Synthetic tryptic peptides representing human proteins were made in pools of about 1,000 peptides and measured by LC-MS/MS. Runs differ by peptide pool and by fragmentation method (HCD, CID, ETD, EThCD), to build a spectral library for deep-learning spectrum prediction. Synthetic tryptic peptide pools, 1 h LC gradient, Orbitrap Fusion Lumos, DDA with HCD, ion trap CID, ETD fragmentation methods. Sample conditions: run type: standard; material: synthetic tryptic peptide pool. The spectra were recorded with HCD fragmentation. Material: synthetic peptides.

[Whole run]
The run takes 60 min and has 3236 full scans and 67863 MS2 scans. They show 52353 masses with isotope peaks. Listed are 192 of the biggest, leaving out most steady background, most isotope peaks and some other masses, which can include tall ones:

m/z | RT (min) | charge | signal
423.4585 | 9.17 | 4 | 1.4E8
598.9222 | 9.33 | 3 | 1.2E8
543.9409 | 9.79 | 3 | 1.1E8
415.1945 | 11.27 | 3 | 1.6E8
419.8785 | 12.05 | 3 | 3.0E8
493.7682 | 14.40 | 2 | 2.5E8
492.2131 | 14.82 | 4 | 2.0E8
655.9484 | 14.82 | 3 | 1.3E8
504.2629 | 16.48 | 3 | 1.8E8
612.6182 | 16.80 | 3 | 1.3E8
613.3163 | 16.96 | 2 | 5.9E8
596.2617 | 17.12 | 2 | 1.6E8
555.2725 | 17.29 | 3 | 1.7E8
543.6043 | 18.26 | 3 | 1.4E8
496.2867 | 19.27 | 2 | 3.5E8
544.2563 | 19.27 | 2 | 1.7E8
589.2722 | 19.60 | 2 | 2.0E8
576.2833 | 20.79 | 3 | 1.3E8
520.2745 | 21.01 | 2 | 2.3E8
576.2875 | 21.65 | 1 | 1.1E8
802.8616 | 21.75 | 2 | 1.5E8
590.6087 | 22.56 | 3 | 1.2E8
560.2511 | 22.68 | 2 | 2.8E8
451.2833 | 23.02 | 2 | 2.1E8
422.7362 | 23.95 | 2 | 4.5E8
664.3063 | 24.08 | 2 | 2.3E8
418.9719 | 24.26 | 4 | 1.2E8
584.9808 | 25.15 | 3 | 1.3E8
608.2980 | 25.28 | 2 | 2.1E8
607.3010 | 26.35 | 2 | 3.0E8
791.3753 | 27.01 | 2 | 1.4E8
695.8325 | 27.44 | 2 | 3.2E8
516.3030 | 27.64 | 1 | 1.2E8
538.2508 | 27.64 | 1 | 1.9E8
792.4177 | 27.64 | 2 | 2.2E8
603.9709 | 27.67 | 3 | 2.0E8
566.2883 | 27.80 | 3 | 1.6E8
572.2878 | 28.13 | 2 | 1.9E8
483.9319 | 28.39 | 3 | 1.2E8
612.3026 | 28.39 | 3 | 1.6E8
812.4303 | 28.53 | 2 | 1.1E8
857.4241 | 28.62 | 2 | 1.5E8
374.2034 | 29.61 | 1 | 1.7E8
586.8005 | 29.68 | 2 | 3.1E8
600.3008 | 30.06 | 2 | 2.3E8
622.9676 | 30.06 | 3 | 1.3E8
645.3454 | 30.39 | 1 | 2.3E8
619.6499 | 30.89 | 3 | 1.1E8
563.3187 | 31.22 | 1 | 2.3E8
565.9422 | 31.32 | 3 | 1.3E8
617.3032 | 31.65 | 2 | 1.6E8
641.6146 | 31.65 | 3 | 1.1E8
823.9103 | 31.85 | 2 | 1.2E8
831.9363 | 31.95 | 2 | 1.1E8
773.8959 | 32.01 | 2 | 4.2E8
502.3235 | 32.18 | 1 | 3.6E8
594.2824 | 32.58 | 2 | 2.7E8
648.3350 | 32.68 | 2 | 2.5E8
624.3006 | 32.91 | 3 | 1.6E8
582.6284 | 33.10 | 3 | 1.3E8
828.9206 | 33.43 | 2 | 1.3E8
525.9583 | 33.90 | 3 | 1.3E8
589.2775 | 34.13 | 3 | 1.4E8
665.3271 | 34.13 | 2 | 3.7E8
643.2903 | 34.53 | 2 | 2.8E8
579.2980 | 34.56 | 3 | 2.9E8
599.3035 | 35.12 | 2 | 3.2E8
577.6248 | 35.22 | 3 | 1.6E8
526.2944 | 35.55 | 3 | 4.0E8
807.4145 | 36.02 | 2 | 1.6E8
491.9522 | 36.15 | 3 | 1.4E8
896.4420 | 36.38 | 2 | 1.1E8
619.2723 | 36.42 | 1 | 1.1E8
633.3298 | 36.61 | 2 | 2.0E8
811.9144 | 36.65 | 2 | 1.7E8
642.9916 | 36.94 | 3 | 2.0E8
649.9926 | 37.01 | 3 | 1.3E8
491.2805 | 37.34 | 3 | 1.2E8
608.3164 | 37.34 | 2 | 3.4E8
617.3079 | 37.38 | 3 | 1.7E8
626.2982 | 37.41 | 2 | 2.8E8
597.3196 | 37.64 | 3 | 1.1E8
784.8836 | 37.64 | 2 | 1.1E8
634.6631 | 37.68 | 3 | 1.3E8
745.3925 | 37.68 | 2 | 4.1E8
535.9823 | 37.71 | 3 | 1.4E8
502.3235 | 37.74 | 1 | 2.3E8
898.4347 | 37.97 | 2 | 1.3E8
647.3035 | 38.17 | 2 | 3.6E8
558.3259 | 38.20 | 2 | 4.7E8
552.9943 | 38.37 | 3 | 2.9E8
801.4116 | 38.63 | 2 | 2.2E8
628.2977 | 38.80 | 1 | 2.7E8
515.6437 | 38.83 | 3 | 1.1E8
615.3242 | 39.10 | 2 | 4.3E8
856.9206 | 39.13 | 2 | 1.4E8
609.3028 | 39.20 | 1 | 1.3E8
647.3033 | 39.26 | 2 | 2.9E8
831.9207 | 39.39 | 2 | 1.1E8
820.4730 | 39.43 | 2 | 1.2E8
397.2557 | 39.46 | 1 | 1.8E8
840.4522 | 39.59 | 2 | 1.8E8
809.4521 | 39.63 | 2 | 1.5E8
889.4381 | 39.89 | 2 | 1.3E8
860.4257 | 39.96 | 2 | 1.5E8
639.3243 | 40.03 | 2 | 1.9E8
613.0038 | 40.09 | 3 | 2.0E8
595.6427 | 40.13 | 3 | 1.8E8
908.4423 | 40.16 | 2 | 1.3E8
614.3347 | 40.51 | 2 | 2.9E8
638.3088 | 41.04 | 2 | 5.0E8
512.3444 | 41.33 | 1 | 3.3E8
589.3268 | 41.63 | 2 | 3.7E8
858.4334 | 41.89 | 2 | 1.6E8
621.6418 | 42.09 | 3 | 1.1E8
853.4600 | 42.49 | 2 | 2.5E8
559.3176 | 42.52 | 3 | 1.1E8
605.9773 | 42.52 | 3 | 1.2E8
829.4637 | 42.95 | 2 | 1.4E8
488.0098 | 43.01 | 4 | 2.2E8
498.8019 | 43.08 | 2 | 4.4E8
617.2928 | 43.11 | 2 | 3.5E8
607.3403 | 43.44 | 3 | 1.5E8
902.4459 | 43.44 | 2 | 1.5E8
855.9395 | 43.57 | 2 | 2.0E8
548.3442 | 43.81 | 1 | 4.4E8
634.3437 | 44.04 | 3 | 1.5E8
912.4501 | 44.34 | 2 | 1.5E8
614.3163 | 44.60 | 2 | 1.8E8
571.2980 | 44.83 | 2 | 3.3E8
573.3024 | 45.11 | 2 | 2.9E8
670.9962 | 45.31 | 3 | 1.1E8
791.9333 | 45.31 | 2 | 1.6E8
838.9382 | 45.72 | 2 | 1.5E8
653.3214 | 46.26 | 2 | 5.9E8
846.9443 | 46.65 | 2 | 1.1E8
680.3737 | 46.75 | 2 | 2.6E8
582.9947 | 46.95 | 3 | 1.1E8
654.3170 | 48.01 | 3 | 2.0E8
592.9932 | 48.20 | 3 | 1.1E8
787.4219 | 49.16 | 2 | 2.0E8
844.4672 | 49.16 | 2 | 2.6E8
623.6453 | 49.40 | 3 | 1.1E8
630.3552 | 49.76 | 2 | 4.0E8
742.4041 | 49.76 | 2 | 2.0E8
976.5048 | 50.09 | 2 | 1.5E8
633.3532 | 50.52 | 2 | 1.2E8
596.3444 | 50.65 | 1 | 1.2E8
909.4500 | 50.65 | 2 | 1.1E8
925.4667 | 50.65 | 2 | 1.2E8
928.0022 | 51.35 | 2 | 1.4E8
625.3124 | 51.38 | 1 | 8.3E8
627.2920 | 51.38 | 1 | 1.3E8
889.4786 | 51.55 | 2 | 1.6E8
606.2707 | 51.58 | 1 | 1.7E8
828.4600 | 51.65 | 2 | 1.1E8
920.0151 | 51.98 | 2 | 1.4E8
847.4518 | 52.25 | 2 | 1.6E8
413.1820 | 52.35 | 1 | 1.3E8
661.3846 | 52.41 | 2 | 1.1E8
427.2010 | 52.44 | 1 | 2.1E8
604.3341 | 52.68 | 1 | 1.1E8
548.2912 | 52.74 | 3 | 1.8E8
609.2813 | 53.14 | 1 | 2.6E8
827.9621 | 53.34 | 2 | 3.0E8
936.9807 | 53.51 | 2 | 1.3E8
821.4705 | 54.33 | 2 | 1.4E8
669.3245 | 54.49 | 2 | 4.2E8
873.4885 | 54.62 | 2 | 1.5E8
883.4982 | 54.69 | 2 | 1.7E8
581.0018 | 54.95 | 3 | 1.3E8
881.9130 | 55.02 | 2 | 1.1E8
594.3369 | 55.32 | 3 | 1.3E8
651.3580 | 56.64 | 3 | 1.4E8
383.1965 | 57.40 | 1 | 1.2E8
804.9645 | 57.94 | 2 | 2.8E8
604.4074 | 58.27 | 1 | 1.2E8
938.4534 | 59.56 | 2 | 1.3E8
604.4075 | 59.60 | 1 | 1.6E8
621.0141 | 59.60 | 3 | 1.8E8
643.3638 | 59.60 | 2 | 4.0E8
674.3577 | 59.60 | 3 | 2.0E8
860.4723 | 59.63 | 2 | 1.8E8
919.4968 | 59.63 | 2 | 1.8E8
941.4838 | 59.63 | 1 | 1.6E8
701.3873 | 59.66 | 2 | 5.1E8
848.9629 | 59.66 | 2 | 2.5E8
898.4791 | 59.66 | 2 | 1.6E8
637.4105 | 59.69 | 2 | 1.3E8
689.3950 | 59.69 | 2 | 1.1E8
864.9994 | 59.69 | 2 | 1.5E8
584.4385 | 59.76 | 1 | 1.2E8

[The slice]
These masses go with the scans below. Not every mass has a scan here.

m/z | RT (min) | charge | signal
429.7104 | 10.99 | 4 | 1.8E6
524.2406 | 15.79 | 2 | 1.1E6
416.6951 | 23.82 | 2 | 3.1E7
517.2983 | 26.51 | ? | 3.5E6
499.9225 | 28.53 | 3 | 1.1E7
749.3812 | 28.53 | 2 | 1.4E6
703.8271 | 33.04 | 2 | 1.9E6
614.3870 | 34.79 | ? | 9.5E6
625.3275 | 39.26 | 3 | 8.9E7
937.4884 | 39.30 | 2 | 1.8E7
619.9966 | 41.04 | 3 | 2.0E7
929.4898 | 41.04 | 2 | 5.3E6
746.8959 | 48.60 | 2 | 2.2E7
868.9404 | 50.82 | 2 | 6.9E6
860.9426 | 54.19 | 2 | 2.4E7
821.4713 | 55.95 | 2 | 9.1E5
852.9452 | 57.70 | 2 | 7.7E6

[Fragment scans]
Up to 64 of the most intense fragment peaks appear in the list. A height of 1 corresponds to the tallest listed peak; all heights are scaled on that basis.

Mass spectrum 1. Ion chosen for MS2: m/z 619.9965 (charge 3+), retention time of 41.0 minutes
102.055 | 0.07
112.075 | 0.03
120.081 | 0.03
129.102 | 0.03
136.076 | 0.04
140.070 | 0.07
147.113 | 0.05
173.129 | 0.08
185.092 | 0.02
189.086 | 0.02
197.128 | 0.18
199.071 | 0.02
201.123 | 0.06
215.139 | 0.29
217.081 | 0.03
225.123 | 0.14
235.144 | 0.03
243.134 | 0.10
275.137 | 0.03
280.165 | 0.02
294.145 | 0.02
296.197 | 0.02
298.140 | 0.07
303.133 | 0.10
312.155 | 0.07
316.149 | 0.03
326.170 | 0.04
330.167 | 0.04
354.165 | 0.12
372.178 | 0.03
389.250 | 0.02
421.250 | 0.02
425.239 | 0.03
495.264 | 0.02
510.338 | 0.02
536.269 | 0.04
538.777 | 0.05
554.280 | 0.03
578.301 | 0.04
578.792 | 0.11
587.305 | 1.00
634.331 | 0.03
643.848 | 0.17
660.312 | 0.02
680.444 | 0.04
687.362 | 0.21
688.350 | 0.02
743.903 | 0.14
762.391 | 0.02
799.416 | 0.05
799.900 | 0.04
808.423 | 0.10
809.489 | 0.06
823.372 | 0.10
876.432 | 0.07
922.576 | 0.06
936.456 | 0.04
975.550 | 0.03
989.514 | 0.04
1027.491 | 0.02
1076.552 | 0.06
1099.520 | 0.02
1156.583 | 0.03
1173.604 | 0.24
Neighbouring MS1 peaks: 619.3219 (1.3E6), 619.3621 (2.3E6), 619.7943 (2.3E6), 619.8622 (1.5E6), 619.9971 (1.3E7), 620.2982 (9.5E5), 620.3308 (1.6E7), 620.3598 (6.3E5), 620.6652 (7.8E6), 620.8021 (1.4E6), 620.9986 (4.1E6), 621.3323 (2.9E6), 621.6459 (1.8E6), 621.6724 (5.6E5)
Ions assigned:
ion	m/z
y(1) +K	147.113
y(3) +NK	389.250
y(5) +NM	634.331
y(6) +Q	762.391
y(7) +N	876.432
y(8) +L	989.514
y(8)^2	495.264
y(9) +S	1076.552
y(9)^2	538.777
y(10) +P	1173.604
y(10)^2	587.305
y(11)^2 +L	643.848
y(12)^2 +S	687.362
y(13)^2 +L	743.903
y(14)^2 +E	808.423
b(2) +EL	243.134
b(3) +E	372.178
y(1)-H2O	129.102
y(10)-NH3	1156.583
y(10)-H2O^2	578.301
y(10)-NH3^2	578.792
y(14)-H2O^2	799.416
b(2)-H2O	225.123
b(3)-H2O	354.165
b(5)-H2O	554.280
a(1)	102.055
a(2)	215.139
LS-CO internal	173.129
PS internal	185.092
LS internal	201.123
ELS-H2O internal	312.155
ELS internal	330.167
Call: ELELSLPSLNQNMNKK
Reliability: secure, 99%

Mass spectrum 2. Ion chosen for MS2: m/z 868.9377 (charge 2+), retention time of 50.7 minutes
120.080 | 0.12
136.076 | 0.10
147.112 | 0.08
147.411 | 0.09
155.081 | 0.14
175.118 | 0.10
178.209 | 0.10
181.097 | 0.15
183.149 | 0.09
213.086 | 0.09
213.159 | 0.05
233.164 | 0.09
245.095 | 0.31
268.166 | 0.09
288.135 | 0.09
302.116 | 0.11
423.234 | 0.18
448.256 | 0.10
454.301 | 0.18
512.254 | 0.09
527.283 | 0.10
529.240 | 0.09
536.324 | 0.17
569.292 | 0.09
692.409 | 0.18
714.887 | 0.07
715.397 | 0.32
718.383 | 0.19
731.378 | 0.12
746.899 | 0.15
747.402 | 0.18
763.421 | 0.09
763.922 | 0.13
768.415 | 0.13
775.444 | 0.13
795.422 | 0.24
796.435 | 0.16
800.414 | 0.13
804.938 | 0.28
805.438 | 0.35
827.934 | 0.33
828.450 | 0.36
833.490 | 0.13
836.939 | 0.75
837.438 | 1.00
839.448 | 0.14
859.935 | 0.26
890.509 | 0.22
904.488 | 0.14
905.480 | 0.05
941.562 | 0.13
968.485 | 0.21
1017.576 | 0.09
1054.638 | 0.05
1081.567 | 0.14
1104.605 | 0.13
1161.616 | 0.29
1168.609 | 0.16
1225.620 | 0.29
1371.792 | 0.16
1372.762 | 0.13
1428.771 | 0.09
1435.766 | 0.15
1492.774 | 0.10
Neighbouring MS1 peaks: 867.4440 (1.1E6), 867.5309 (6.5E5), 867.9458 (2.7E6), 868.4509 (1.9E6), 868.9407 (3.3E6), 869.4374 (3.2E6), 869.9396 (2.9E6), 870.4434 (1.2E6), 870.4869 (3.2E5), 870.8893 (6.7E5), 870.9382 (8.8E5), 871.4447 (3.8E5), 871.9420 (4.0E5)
Ions assigned:
ion	m/z
y(1) +R	175.118
y(3) +TF	423.234
y(4) +L	536.324
y(6) +GV	692.409
y(7) +M[Oxidation]	839.448
y(8) +E	968.485
y(9) +L	1081.567
y(10) +S	1168.609
y(11) +G	1225.620
y(13) +PL	1435.766
y(13)^2	718.383
y(14) +G	1492.774
y(14)^2	746.899
y(15)^2 +P	795.422
b(2) +M[Oxidation]P	245.095
b(3) +G	302.116
b(5) +PL	512.254
y(7)-CH4SO	775.444
y(8)-CH4SO	904.488
y(9)-CH4SO	1017.576
y(10)-CH4SO	1104.605
y(11)-CH4SO	1161.616
y(14)-CH4SO	1428.771
y(14)-CH4SO^2	714.887
y(15)-CH4SO^2	763.421
b(2)-CH4SO	181.097
b(5)-CH4SO	448.256
precursor-CH4SO^2	836.939
precursor-H2O^2	859.935
GPL internal	268.166
imm F	120.080
y(14)^2 13C	747.402
y(15)-CH4SO^2 13C	763.922
precursor-CH4SO^2 13C	837.438
y(8)-CH4SO 13C	905.480
Call: M[Oxidation]PGPLGSLEM[Oxidation]GVLTFR
Reliability: secure, 98%

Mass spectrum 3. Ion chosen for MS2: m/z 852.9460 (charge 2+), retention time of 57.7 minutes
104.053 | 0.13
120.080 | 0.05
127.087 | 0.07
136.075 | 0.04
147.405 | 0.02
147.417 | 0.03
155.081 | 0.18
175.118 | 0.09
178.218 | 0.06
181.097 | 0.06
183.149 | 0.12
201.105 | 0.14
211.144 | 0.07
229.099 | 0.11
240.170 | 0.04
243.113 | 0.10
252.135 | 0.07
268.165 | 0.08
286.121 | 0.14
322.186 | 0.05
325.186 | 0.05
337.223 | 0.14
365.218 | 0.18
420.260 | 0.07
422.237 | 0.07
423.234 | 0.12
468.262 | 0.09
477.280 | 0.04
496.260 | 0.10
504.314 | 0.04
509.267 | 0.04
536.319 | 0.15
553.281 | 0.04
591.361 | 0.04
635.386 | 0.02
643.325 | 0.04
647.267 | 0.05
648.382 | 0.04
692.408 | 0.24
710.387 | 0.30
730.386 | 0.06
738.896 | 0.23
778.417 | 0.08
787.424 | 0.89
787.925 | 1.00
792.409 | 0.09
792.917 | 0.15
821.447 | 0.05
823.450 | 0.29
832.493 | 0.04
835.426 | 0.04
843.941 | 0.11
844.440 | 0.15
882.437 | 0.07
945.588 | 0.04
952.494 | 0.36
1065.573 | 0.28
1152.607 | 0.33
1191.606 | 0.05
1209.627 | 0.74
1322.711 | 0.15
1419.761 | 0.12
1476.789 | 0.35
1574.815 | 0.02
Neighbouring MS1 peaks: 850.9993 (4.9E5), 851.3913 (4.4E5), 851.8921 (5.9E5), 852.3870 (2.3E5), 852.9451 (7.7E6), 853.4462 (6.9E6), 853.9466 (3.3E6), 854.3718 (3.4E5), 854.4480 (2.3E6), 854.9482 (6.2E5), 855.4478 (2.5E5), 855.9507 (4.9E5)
Compared with scan 2, the neutral mass is about 31.98 Da lighter. Recurring here: that scan's y(1), y(3), y(4) and y(6).
Ions assigned:
ion	m/z
y(1) +R	175.118
y(2) +F	322.186
y(3) +T	423.234
y(4) +L	536.319
y(5) +V	635.386
y(6) +G	692.408
y(7) +M	823.450
y(8) +E	952.494
y(9) +L	1065.573
y(10) +S	1152.607
y(11) +G	1209.627
y(12) +L	1322.711
y(13) +P	1419.761
y(13)^2	710.387
y(14) +G	1476.789
y(14)^2	738.896
y(15)^2 +P	787.424
b(2) +MP	229.099
b(3) +G	286.121
b(5) +PL	496.260
b(6) +G	553.281
b(9) +SLE	882.437
y(11)-H2O	1191.606
y(14)-NH3^2	730.386
y(15)-H2O^2	778.417
a(2)	201.105
a(5)	468.262
precursor-H2O^2	843.941
PG-CO internal	127.087
PG internal	155.081
PL-CO internal	183.149
PL internal	211.144
PGP internal	252.135
GPL internal	268.165
GPLG internal	325.186
PGPL internal	365.218
PGPLG internal	422.237
PGPLGS internal	509.267
imm M	104.053
imm F	120.080
y(15)^2 13C	787.925
precursor-H2O^2 13C	844.440
Call: MPGPLGSLEMGVLTFR
Reliability: secure, 99%

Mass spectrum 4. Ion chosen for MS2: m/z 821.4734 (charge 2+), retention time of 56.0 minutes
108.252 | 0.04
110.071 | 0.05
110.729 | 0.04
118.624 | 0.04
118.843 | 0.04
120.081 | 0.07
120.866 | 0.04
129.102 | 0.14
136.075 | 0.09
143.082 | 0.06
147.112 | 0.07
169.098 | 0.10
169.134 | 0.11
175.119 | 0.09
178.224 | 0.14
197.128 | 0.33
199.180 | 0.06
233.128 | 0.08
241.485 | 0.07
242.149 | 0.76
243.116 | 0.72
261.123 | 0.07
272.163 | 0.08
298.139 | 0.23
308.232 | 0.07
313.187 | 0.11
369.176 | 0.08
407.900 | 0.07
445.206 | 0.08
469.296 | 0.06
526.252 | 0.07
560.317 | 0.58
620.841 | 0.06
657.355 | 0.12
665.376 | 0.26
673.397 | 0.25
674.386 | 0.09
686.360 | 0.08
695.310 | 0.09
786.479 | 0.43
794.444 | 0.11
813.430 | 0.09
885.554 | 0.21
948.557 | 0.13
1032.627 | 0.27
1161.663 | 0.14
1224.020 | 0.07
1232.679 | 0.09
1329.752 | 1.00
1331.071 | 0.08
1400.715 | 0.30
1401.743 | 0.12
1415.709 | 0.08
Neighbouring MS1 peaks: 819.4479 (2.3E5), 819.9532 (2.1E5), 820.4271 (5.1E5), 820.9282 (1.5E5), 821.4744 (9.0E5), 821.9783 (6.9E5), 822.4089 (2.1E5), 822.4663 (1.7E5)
Ions assigned:
ion	m/z
y(1) +R	175.119
y(5)	560.317
y(6) +L	673.397
y(7) +L	786.479
y(8) +V	885.554
y(9) +F	1032.627
y(10) +E	1161.663
y(11) +A	1232.679
y(12) +P	1329.752
y(12)^2	665.376
b(2) +AA	143.082
b(3) +V	242.149
b(4) +A	313.187
AP internal	169.098
GIT internal	272.163
PAE internal	298.139
APAE internal	369.176
PAEF internal	445.206
PAEFVL internal	657.355
imm F	120.081
Call: AAVAPAEFVLLGITNR
Reliability: secure, 99%

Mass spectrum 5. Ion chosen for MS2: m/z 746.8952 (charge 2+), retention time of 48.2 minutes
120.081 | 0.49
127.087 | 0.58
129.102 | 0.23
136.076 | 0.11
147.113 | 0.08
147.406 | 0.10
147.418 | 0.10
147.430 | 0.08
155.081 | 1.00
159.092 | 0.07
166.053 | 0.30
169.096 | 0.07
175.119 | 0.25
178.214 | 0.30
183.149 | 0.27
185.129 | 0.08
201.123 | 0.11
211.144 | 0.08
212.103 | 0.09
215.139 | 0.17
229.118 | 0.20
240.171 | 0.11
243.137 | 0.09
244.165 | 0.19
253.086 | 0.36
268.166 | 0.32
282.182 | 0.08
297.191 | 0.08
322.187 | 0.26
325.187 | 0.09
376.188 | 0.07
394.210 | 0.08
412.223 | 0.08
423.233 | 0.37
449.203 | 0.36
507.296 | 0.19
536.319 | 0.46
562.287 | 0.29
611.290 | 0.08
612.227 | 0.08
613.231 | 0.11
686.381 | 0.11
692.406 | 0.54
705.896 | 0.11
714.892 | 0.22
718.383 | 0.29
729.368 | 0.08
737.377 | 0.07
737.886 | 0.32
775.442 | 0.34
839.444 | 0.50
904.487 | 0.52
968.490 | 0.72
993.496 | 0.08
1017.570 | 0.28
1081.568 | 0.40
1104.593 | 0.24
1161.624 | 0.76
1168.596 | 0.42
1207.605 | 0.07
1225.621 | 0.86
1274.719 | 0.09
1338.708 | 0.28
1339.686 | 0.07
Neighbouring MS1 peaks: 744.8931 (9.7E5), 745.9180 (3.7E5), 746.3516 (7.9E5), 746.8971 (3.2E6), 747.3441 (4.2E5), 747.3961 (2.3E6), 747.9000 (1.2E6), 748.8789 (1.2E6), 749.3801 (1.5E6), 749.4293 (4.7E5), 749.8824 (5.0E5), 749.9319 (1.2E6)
Compared with scan 2, the neutral mass is about 244.08 Da lighter. Recurring here: scan 2's y(4), y(6), y(7), y(8), y(9), y(10), y(11) and y(13)^2. Shifted by that mass: that scan's b(5) to 268.166 (b(3) here).
Ions assigned:
ion	m/z
y(1) +R	175.119
y(2) +F	322.187
y(3) +T	423.233
y(4) +L	536.319
y(6) +GV	692.406
y(7) +M[Oxidation]	839.444
y(8) +E	968.490
y(9) +L	1081.568
y(10) +S	1168.596
y(11) +G	1225.621
y(12) +L	1338.708
y(13)^2 +P	718.383
b(2) +GP	155.081
b(3) +L	268.166
b(4) +G	325.187
b(5) +S	412.223
y(7)-CH4SO	775.442
y(8)-CH4SO	904.487
y(9)-CH4SO	1017.570
y(10)-CH4SO	1104.593
y(11)-CH4SO	1161.624
y(11)-H2O	1207.605
y(12)-CH4SO	1274.719
y(13)-CH4SO^2	686.381
b(5)-H2O	394.210
b(6)-H2O	507.296
b(8)-CH4SO	737.377
a(2)	127.087
a(3)	240.171
a(4)	297.191
precursor-CH4SO^2	714.892
precursor-H2O^2	737.886
PL-CO internal	183.149
SL internal	201.123
PL internal	211.144
LT internal	215.139
LE internal	243.137
imm F	120.081
Call: GPLGSLEM[Oxidation]GVLTFR
Reliability: secure, 99%

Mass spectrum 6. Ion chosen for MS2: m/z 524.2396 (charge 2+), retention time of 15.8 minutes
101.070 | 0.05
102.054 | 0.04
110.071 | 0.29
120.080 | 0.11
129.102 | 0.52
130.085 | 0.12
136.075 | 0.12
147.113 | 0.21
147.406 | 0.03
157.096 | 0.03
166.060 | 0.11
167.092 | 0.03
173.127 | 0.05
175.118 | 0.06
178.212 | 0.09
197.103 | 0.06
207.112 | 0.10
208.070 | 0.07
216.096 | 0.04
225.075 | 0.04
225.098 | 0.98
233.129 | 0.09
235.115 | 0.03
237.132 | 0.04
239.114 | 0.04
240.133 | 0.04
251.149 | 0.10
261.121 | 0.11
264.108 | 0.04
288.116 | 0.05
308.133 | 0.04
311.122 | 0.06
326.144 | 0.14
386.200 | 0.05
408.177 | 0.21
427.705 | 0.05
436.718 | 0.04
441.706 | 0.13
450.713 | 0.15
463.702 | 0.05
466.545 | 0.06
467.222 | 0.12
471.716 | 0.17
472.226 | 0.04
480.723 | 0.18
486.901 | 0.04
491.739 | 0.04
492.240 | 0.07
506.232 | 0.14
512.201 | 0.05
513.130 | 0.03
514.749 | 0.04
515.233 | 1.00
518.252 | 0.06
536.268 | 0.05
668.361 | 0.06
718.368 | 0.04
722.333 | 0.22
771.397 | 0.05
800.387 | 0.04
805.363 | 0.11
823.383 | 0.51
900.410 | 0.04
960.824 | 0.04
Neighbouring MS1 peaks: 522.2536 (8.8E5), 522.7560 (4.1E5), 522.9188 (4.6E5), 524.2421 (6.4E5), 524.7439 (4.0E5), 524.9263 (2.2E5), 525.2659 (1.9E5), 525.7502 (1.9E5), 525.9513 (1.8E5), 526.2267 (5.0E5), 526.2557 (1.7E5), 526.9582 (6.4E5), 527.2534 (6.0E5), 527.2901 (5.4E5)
Ions assigned:
ion	m/z
y(2) +YE	311.122
y(3) +P	408.177
y(4) +K	536.268
y(6) +GE	722.333
y(7) +T	823.383
y(8)^2 +H	480.723
b(2) +SH	225.098
b(3) +T	326.144
b(5) +GE	512.201
b(8) +KPY	900.410
b(8)^2	450.713
y(4)-H2O	518.252
y(7)-H2O	805.363
y(8)-H2O^2	471.716
b(3)-H2O	308.133
b(8)-H2O^2	441.706
a(2)	197.103
precursor-H2O^2	515.233
PY-CO internal	233.129
HT internal	239.114
PY internal	261.121
TGE internal	288.116
imm E	102.054
imm H	110.071
imm Y	136.075
y(8)-H2O^2 13C	472.226
Call: SHTGEKPYE
Reliability: secure, 99%

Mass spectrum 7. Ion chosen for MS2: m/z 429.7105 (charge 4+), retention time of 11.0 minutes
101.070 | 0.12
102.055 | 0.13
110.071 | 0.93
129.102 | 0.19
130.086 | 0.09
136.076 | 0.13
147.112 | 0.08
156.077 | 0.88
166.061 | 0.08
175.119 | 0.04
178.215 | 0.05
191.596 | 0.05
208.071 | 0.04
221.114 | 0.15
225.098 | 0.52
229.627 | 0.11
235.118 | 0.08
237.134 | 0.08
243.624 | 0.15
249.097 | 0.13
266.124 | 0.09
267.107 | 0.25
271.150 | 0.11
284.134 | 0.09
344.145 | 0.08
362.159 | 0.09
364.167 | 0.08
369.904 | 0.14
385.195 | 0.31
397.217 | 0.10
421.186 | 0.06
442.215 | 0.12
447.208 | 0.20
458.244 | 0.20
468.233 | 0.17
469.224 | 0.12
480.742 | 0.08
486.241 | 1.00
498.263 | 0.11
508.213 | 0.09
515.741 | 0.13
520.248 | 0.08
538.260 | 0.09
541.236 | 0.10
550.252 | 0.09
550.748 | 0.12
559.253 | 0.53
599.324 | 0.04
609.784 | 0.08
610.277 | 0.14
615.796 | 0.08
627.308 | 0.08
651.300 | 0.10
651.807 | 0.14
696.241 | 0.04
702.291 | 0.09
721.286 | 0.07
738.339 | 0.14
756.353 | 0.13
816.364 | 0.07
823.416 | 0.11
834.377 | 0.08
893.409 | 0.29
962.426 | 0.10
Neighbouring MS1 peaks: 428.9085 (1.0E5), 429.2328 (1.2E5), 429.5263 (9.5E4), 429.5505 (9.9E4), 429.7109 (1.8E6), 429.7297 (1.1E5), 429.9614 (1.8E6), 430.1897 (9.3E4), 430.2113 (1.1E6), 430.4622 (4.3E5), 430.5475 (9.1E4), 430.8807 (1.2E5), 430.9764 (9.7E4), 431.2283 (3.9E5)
Ions assigned:
ion	m/z
y(1) +H	156.077
y(2) +Q	284.134
y(3) +L	397.217
y(4) +T	498.263
y(5) +E	627.308
y(6) +E	756.353
y(7) +H	893.409
y(7)^2	447.208
y(8)^2 +H	515.741
y(9)^2 +S	559.253
y(10)^2 +L	615.796
b(2) +NR	271.150
b(3) +N	385.195
b(4) +T	486.241
b(4)^2	243.624
b(5) +L	599.324
b(7) +SH	823.416
b(8)^2 +H	480.742
b(10)^2 +EE	609.784
y(2)-H2O	266.124
y(2)-NH3	267.107
y(5)-NH3	610.277
y(6)-H2O	738.339
y(9)-H2O^2	550.252
b(4)-H2O	468.233
b(11)-H2O^2	651.300
a(4)	458.244
SH internal	225.098
SHH-H2O internal	344.145
SHH internal	362.159
imm Q	101.070
imm E	102.055
imm H	110.071
y(9)-H2O^2 13C	550.748
b(11)-H2O^2 13C	651.807
Call: NRNTLSHHEETLQH
Reliability: secure, 99%

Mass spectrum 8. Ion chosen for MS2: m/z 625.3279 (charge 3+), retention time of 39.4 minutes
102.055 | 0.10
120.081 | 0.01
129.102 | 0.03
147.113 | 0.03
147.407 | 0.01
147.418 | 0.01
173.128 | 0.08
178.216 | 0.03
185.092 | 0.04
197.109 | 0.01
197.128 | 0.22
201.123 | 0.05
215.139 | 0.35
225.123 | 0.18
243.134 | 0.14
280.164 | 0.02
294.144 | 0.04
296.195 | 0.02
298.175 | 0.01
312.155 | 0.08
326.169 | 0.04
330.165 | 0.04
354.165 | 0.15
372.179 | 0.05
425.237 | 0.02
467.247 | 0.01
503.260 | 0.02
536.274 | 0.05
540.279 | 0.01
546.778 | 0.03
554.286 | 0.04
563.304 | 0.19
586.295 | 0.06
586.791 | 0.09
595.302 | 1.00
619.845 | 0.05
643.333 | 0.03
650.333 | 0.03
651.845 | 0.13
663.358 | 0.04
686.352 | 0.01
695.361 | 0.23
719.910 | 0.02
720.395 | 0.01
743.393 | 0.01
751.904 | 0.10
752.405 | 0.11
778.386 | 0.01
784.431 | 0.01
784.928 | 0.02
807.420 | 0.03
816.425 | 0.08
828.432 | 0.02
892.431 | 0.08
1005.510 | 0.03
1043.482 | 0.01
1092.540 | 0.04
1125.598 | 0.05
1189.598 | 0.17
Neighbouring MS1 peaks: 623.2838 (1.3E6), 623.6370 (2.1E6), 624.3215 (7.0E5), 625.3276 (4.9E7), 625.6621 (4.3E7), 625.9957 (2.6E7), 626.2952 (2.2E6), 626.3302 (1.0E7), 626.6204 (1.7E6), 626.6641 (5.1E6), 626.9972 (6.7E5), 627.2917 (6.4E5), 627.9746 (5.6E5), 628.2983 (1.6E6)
Against scan 1, this peptide measures about 15.99 Da heavier. Shared peaks include scan 1's b(2), b(3) and y(1). Moved by the same mass, divided by the ion's charge: that scan's y(5) to 650.333, y(6) to 778.386, y(7) to 892.431, y(8) to 1005.510, y(8)^2 to 503.260.
Ions assigned:
ion	m/z
y(1) +K	147.113
y(5)	650.333
y(6) +Q	778.386
y(7) +N	892.431
y(8) +L	1005.510
y(8)^2	503.260
y(9) +S	1092.540
y(9)^2	546.778
y(10) +P	1189.598
y(10)^2	595.302
y(11)^2 +L	651.845
y(12)^2 +S	695.361
y(13)^2 +L	751.904
y(14)^2 +E	816.425
b(2) +EL	243.134
b(3) +E	372.179
y(1)-H2O	129.102
y(7)-CH4SO	828.432
y(10)-CH4SO	1125.598
y(10)-CH4SO^2	563.304
y(10)-H2O^2	586.295
y(10)-NH3^2	586.791
y(11)-CH4SO^2	619.845
y(11)-NH3^2	643.333
y(12)-CH4SO^2	663.358
y(12)-H2O^2	686.352
y(13)-CH4SO^2	719.910
y(13)-NH3^2	743.393
y(14)-CH4SO^2	784.431
y(14)-H2O^2	807.420
b(2)-H2O	225.123
b(3)-H2O	354.165
b(4)-H2O	467.247
b(5)-H2O	554.286
a(1)	102.055
a(2)	215.139
LS-CO internal	173.128
PS internal	185.092
LS internal	201.123
SLP-H2O internal	280.164
SLP internal	298.175
ELS-H2O internal	312.155
ELS internal	330.165
PSLNQ internal	540.279
y(13)^2 13C	752.405
y(14)-CH4SO^2 13C	784.928
Call: ELELSLPSLNQNM[Oxidation]NKK
Reliability: secure, 99%

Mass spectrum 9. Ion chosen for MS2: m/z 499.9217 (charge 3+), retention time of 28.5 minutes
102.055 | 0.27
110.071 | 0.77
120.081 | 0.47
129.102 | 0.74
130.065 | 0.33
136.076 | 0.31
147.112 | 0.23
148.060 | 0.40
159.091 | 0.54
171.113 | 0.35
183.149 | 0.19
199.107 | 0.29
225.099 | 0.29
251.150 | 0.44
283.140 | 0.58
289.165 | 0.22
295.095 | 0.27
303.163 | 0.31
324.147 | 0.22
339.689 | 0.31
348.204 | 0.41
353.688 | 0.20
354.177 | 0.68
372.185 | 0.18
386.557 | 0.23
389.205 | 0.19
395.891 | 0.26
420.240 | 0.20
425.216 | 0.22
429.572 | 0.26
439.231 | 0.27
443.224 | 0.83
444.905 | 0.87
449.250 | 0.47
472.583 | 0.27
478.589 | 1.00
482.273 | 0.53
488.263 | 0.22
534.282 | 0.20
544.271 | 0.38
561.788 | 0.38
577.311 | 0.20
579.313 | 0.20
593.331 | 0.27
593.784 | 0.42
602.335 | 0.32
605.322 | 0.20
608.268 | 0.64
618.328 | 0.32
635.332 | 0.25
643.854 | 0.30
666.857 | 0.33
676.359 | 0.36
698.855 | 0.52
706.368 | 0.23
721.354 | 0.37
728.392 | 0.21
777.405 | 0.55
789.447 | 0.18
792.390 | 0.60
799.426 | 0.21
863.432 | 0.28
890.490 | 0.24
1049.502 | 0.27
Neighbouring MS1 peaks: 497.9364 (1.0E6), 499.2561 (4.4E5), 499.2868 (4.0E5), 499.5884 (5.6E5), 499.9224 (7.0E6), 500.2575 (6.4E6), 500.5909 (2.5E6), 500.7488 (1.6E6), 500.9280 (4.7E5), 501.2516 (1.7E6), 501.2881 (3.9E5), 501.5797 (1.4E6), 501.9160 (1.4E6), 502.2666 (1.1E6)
Ions assigned:
ion	m/z
y(1) +E	148.060
y(2) +M[Oxidation]	295.095
y(5) +KGQ	608.268
y(6) +I	721.354
y(7) +A	792.390
y(8) +A	863.432
y(9) +W	1049.502
y(10)^2 +H	593.784
y(12)^2 +PL	698.855
b(2) +TP	199.107
b(4) +LH	449.250
b(5) +W	635.332
b(6) +A	706.368
b(6)^2	353.688
b(7) +A	777.405
b(7)^2	389.205
b(8) +I	890.490
b(11)^2 +KGQ	602.335
y(5)-CH4SO	544.271
y(7)-CH4SO	728.392
y(8)-CH4SO	799.426
y(10)-CH4SO^2	561.788
y(12)-CH4SO^2	666.857
b(11)-H2O^2	593.331
a(2)	171.113
precursor-CH4SO^3	478.589
PLH internal	348.204
PLHW internal	534.282
PLHWA internal	605.322
PLHWAA internal	676.359
imm E	102.055
imm H	110.071
imm W	159.091
Call: TPLHWAAIKGQM[Oxidation]E
Reliability: secure, 99%

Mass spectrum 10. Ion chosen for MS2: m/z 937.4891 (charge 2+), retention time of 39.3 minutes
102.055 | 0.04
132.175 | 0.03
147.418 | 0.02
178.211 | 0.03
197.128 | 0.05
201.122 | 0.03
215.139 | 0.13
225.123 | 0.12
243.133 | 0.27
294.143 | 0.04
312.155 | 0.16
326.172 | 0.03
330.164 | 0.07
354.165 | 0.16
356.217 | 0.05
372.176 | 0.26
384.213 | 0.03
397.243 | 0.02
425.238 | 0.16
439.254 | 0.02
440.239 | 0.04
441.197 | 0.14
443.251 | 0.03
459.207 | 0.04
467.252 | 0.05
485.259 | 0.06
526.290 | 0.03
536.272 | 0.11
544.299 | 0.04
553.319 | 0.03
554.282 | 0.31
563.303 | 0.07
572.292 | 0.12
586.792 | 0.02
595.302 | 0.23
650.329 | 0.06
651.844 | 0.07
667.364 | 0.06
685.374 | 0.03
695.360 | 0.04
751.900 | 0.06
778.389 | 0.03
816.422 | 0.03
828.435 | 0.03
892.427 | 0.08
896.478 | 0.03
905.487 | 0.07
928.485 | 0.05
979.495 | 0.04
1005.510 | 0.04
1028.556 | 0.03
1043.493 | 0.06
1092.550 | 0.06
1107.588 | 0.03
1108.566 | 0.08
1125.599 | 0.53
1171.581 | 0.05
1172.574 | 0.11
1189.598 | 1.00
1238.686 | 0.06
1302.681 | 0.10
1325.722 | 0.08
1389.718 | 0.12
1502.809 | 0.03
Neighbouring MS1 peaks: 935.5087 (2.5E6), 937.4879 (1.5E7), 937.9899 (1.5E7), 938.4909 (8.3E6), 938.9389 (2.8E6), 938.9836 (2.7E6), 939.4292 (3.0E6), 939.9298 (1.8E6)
The same neutral mass as scan 8, in a different charge state and at about the same time. Shared peaks include that scan's y(8), y(9), y(10), y(10)^2, y(11)^2, y(12)^2, y(13)^2 and y(14)^2.
Ions assigned:
ion	m/z
y(5)	650.329
y(6) +Q	778.389
y(7) +N	892.427
y(8) +L	1005.510
y(9) +S	1092.550
y(10) +P	1189.598
y(10)^2	595.302
y(11) +L	1302.681
y(11)^2	651.844
y(12) +S	1389.718
y(12)^2	695.360
y(13) +L	1502.809
y(13)^2	751.900
y(14)^2 +E	816.422
b(2) +EL	243.133
b(3) +E	372.176
b(4) +L	485.259
b(5) +S	572.292
b(6) +L	685.374
y(7)-CH4SO	828.435
y(9)-CH4SO	1028.556
y(10)-CH4SO	1125.599
y(10)-H2O	1171.581
y(10)-NH3	1172.574
y(10)-CH4SO^2	563.303
y(10)-NH3^2	586.792
y(11)-CH4SO	1238.686
y(12)-CH4SO	1325.722
b(2)-H2O	225.123
b(3)-H2O	354.165
b(4)-H2O	467.252
b(5)-H2O	554.282
b(6)-H2O	667.364
a(1)	102.055
a(2)	215.139
a(5)	544.299
precursor-CH4SO^2	905.487
precursor-H2O^2	928.485
LS internal	201.122
ELS-H2O internal	312.155
ELS internal	330.164
LEL internal	356.217
LELS internal	443.251
Call: ELELSLPSLNQNM[Oxidation]NKK
Reliability: secure, 99%

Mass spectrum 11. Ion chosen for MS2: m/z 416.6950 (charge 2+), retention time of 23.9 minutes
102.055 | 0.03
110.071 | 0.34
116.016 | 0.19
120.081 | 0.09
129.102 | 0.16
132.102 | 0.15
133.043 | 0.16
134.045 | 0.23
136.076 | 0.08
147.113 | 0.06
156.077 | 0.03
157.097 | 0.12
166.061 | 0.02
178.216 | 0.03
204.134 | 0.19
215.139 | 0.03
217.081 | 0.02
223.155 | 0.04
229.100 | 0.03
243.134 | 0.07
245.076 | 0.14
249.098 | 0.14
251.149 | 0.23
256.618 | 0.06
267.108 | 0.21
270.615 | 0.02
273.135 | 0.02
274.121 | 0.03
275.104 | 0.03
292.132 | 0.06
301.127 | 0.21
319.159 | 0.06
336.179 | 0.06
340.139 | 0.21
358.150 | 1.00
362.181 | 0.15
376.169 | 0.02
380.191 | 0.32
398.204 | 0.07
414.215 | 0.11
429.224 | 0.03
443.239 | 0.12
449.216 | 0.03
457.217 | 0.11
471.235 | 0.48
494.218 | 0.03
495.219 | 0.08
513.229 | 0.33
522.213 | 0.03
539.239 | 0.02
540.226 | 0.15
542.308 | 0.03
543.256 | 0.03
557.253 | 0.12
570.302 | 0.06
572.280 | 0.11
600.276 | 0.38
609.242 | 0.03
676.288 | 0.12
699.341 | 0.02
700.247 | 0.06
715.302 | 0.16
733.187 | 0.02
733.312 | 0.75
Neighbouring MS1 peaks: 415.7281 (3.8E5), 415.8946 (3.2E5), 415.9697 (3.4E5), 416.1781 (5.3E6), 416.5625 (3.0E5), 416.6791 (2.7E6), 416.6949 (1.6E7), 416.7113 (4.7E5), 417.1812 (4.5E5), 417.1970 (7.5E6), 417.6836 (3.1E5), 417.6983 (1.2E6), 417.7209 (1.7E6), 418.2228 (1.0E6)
Ions assigned:
ion	m/z
y(1) +D	134.045
y(3) +LE	376.169
y(4) +H	513.229
y(5) +Y	676.288
y(6) +G	733.312
b(2) +VG	157.097
b(4) +YH	457.217
b(5) +L	570.302
b(6) +E	699.341
y(2)-H2O	245.076
y(4)-H2O	495.219
y(6)-H2O	715.302
a(2)	129.102
a(4)	429.224
a(5)	542.308
LE-CO internal	215.139
HL-CO internal	223.155
LE internal	243.134
HL internal	251.149
YH-CO internal	273.135
YH internal	301.127
GYH internal	358.150
HLE-H2O internal	362.181
HLE internal	380.191
YHL internal	414.215
GYHL internal	471.235
YHLE internal	543.256
imm E	102.055
imm H	110.071
imm Y	136.076
Call: VGYHLED
Reliability: secure, 99%

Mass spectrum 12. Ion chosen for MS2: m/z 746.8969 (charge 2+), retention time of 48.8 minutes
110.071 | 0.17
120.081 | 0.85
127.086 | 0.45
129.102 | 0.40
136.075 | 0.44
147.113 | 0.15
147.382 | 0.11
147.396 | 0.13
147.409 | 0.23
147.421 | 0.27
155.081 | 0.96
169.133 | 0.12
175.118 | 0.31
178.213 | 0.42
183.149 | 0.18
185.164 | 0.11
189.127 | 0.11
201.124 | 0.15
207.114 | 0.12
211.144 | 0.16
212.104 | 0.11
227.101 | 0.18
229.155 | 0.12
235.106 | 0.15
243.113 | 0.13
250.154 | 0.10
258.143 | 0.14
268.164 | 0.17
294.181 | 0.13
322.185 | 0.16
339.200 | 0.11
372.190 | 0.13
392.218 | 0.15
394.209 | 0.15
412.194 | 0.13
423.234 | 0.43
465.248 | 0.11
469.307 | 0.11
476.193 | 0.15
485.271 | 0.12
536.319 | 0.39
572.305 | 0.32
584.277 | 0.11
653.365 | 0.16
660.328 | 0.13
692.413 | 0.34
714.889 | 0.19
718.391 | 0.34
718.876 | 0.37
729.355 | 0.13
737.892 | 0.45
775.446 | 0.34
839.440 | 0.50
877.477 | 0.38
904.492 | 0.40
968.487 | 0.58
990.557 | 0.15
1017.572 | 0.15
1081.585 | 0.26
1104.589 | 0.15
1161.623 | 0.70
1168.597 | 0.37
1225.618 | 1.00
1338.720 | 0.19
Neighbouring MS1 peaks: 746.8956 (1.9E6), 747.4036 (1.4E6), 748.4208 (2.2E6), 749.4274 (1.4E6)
Same precursor as scan 5. Shared peaks include that scan's y(6), y(7), y(8), y(9), y(10), y(11), y(12) and y(13)^2.
Ions assigned:
ion	m/z
y(1) +R	175.118
y(2) +F	322.185
y(3) +T	423.234
y(4) +L	536.319
y(6) +GV	692.413
y(7) +M[Oxidation]	839.440
y(8) +E	968.487
y(9) +L	1081.585
y(10) +S	1168.597
y(11) +G	1225.618
y(12) +L	1338.720
y(13)^2 +P	718.391
b(2) +GP	155.081
b(3) +L	268.164
y(7)-CH4SO	775.446
y(8)-CH4SO	904.492
y(9)-CH4SO	1017.572
y(10)-CH4SO	1104.589
y(11)-CH4SO	1161.623
b(3)-H2O	250.154
b(5)-H2O	394.209
a(2)	127.086
precursor-CH4SO^2	714.889
precursor-H2O^2	737.892
PL-CO internal	183.149
SL internal	201.124
PL internal	211.144
LGS internal	258.143
imm F	120.081
Call: GPLGSLEM[Oxidation]GVLTFR
Reliability: secure, 99%

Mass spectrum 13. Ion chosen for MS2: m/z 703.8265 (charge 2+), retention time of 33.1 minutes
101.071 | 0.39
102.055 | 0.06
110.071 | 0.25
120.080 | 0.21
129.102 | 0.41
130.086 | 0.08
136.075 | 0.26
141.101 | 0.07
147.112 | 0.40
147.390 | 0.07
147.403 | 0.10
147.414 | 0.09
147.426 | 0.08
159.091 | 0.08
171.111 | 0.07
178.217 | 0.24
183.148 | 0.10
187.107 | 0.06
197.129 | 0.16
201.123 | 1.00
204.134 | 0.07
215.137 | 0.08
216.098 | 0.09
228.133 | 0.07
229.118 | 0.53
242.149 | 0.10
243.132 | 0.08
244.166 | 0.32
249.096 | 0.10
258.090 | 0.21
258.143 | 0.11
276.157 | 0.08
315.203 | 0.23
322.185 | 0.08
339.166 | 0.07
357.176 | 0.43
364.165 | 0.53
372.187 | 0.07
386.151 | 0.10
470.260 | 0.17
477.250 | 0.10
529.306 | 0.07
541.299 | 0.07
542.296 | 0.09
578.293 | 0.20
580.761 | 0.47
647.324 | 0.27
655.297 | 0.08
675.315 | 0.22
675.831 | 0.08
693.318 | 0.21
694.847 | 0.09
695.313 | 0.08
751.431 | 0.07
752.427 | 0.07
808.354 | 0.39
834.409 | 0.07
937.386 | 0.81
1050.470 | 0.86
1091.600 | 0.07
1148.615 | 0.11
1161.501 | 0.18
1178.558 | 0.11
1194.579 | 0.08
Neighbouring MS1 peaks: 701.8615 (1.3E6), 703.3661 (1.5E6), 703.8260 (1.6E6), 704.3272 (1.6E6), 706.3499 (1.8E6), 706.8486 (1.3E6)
Ions assigned:
ion	m/z
y(1) +K	147.112
y(3) +GC[Carbamidomethyl]	364.165
y(4) +I	477.250
y(5) +T	578.293
y(6) +D	693.318
y(7) +D	808.354
y(8) +E	937.386
y(9) +L	1050.470
y(10) +Q	1178.558
b(2) +DL	229.118
b(3) +Q	357.176
b(4) +L	470.260
y(1)-H2O	129.102
y(1)-NH3	130.086
y(6)-H2O	675.315
y(10)-NH3	1161.501
y(10)-H2O^2	580.761
b(3)-H2O	339.166
a(2)	201.123
precursor-NH3^2	695.313
IG internal	171.111
TI-H2O internal	197.129
TI internal	215.137
LQ internal	242.149
LE internal	243.132
imm Q	101.071
imm E	102.055
Call: DLQLEDDTIGC[Carbamidomethyl]K
Reliability: secure, 99%

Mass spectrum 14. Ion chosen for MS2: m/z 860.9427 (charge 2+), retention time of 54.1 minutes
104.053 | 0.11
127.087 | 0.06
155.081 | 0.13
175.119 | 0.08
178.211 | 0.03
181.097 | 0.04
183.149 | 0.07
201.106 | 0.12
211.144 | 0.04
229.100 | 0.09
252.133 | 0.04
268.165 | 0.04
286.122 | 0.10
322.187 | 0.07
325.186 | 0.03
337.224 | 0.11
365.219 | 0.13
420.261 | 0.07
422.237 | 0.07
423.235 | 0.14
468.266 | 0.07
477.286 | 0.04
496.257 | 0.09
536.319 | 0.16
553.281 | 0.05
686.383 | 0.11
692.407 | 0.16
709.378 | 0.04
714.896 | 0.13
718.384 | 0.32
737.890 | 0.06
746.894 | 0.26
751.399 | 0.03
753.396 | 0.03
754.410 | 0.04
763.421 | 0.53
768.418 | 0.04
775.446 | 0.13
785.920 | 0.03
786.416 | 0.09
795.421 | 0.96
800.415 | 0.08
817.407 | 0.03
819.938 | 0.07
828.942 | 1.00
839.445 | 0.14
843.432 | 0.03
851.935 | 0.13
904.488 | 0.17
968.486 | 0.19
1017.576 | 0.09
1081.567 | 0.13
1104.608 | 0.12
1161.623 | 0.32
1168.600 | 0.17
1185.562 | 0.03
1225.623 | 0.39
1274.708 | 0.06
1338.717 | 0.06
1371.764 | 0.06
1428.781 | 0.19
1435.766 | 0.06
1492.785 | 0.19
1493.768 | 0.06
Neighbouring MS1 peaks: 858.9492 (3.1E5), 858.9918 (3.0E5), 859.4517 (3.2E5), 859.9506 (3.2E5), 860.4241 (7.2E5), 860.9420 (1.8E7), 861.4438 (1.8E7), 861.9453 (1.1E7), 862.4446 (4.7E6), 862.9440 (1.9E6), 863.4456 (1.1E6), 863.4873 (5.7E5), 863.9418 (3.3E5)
Against scan 2, the neutral mass is about 15.99 Da lighter. Recurring here: scan 2's y(9), y(10), y(11), y(13), y(13)^2, y(14), y(14)^2 and y(15)^2. Moved by the same mass: scan 2's b(2) to 229.100, b(3) to 286.122, b(5) to 496.257.
Ions assigned:
ion	m/z
y(1) +R	175.119
y(2) +F	322.187
y(3) +T	423.235
y(4) +L	536.319
y(6) +GV	692.407
y(7) +M[Oxidation]	839.445
y(8) +E	968.486
y(9) +L	1081.567
y(10) +S	1168.600
y(11) +G	1225.623
y(12) +L	1338.717
y(13) +P	1435.766
y(13)^2	718.384
y(14) +G	1492.785
y(14)^2	746.894
y(15)^2 +P	795.421
b(2) +MP	229.100
b(3) +G	286.122
b(5) +PL	496.257
b(6) +G	553.281
b(8) +SL	753.396
b(12)	1185.562
y(7)-CH4SO	775.446
y(8)-CH4SO	904.488
y(9)-CH4SO	1017.576
y(10)-CH4SO	1104.608
y(11)-CH4SO	1161.623
y(12)-CH4SO	1274.708
y(13)-CH4SO	1371.764
y(13)-CH4SO^2	686.383
y(13)-H2O^2	709.378
y(14)-CH4SO	1428.781
y(14)-CH4SO^2	714.896
y(14)-H2O^2	737.890
y(15)-CH4SO^2	763.421
y(15)-H2O^2	786.416
a(2)	201.106
a(5)	468.266
precursor-CH4SO^2	828.942
precursor-H2O^2	851.935
PG-CO internal	127.087
PG internal	155.081
PL-CO internal	183.149
PL internal	211.144
PGP internal	252.133
GPL internal	268.165
GPLG internal	325.186
PGPL internal	365.219
PGPLG internal	422.237
imm M	104.053
y(14) 13C	1493.768
Call: MPGPLGSLEM[Oxidation]GVLTFR
Reliability: secure, 99%

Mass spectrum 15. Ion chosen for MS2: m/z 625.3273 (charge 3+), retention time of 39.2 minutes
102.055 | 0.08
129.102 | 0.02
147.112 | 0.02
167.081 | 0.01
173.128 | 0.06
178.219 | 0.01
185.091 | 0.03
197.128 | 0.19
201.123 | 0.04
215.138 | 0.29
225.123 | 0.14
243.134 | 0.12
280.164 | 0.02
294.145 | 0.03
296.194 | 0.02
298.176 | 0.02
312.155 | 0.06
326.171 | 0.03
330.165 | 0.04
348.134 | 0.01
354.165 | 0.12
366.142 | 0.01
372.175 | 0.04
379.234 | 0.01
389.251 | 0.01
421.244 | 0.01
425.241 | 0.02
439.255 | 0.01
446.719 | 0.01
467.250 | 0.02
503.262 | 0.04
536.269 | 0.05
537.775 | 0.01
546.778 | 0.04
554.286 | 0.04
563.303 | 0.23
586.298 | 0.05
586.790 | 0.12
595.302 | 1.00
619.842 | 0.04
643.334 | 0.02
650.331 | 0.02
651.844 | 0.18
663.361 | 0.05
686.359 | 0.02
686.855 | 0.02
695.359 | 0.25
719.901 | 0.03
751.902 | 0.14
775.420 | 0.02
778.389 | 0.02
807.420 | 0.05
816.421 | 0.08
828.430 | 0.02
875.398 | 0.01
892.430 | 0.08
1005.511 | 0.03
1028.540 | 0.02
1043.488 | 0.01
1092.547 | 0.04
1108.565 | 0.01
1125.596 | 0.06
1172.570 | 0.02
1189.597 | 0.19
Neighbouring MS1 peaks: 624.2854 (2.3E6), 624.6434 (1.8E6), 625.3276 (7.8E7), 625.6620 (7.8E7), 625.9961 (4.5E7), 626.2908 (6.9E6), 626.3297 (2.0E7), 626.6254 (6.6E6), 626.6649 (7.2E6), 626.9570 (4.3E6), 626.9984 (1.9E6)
The same precursor as scan 8 and at about the same time. The peaks in common include that scan's y(9), y(9)^2, y(10), y(10)^2, y(11)^2, y(12)^2, y(13)^2 and y(14)^2.
Ions assigned:
ion	m/z
y(1) +K	147.112
y(3) +NK	389.251
y(5) +NM[Oxidation]	650.331
y(6) +Q	778.389
y(7) +N	892.430
y(7)^2	446.719
y(8) +L	1005.511
y(8)^2	503.262
y(9) +S	1092.547
y(9)^2	546.778
y(10) +P	1189.597
y(10)^2	595.302
y(11)^2 +L	651.844
y(12)^2 +S	695.359
y(13)^2 +L	751.902
y(14)^2 +E	816.421
b(2) +EL	243.134
b(3) +E	372.175
y(1)-H2O	129.102
y(7)-CH4SO	828.430
y(7)-NH3	875.398
y(9)-CH4SO	1028.540
y(9)-H2O^2	537.775
y(10)-CH4SO	1125.596
y(10)-NH3	1172.570
y(10)-CH4SO^2	563.303
y(10)-H2O^2	586.298
y(10)-NH3^2	586.790
y(11)-CH4SO^2	619.842
y(11)-NH3^2	643.334
y(12)-CH4SO^2	663.361
y(12)-H2O^2	686.359
y(13)-CH4SO^2	719.901
y(14)-H2O^2	807.420
b(2)-H2O	225.123
b(3)-H2O	354.165
b(4)-H2O	467.250
b(5)-H2O	554.286
a(1)	102.055
a(2)	215.138
PS-H2O internal	167.081
LS-CO internal	173.128
PS internal	185.091
LS internal	201.123
SLP-H2O internal	280.164
SLP internal	298.176
ELS-H2O internal	312.155
ELS internal	330.165
y(12)-H2O^2 13C	686.855
Call: ELELSLPSLNQNM[Oxidation]NKK
Reliability: secure, 99%

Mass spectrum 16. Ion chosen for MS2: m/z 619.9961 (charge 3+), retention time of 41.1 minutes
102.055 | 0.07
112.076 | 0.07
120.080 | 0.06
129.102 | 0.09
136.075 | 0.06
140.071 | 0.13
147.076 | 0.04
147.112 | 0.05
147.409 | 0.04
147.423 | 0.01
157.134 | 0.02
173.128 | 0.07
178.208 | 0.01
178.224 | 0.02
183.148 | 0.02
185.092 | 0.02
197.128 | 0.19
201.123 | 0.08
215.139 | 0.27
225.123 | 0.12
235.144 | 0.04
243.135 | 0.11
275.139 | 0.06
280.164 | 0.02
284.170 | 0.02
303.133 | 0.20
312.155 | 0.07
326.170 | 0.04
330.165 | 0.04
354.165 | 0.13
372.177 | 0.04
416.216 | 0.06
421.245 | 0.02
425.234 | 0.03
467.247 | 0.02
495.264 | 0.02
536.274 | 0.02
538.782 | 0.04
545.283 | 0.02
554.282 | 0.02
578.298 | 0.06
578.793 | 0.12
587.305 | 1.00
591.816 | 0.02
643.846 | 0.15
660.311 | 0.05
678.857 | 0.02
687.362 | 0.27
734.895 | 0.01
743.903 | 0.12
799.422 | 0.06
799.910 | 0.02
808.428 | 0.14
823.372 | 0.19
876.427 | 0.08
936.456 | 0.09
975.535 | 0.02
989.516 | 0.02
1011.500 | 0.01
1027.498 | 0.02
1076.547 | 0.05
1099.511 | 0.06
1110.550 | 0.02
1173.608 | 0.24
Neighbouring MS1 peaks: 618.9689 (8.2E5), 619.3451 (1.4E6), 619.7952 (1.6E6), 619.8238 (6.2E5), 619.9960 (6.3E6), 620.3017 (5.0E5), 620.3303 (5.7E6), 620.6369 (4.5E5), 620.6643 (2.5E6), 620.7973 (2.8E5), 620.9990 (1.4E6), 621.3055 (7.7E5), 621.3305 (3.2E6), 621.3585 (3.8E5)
Same precursor as scan 1 and at about the same time. Shared peaks include that scan's y(9), y(9)^2, y(10), y(10)^2, y(11)^2, y(12)^2, y(13)^2 and y(14)^2.
Ions assigned:
ion	m/z
y(1) +K	147.112
y(7)	876.427
y(8) +L	989.516
y(8)^2	495.264
y(9) +S	1076.547
y(9)^2	538.782
y(10) +P	1173.608
y(10)^2	587.305
y(11)^2 +L	643.846
y(12)^2 +S	687.362
y(13)^2 +L	743.903
y(14)^2 +E	808.428
b(2) +EL	243.135
b(3) +E	372.177
y(1)-H2O	129.102
y(10)-H2O^2	578.298
y(10)-NH3^2	578.793
y(12)-NH3^2	678.857
y(13)-H2O^2	734.895
y(14)-H2O^2	799.422
y(14)-NH3^2	799.910
b(2)-H2O	225.123
b(3)-H2O	354.165
b(4)-H2O	467.247
b(5)-H2O	554.282
a(1)	102.055
a(2)	215.139
LS-CO internal	173.128
PS internal	185.092
LS internal	201.123
ELS-H2O internal	312.155
ELS internal	330.165
Call: ELELSLPSLNQNMNKK
Reliability: secure, 99%

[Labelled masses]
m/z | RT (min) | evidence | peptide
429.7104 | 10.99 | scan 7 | NRNTLSHHEETLQH
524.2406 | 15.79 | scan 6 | SHTGEKPYE
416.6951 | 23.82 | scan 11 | VGYHLED
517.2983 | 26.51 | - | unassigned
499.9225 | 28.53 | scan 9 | TPLHWAAIKGQM[Oxidation]E
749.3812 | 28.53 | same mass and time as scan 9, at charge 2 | TPLHWAAIKGQM[Oxidation]E
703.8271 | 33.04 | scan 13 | DLQLEDDTIGC[Carbamidomethyl]K
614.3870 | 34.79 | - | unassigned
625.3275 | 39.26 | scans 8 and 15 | ELELSLPSLNQNM[Oxidation]NKK
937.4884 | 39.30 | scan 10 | ELELSLPSLNQNM[Oxidation]NKK
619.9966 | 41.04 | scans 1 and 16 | ELELSLPSLNQNMNKK
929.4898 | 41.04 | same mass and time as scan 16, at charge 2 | ELELSLPSLNQNMNKK
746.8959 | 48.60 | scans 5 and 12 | GPLGSLEM[Oxidation]GVLTFR
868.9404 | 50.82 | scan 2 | M[Oxidation]PGPLGSLEM[Oxidation]GVLTFR
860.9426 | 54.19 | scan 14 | MPGPLGSLEM[Oxidation]GVLTFR
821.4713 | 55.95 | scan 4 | AAVAPAEFVLLGITNR
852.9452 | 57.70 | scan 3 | MPGPLGSLEMGVLTFR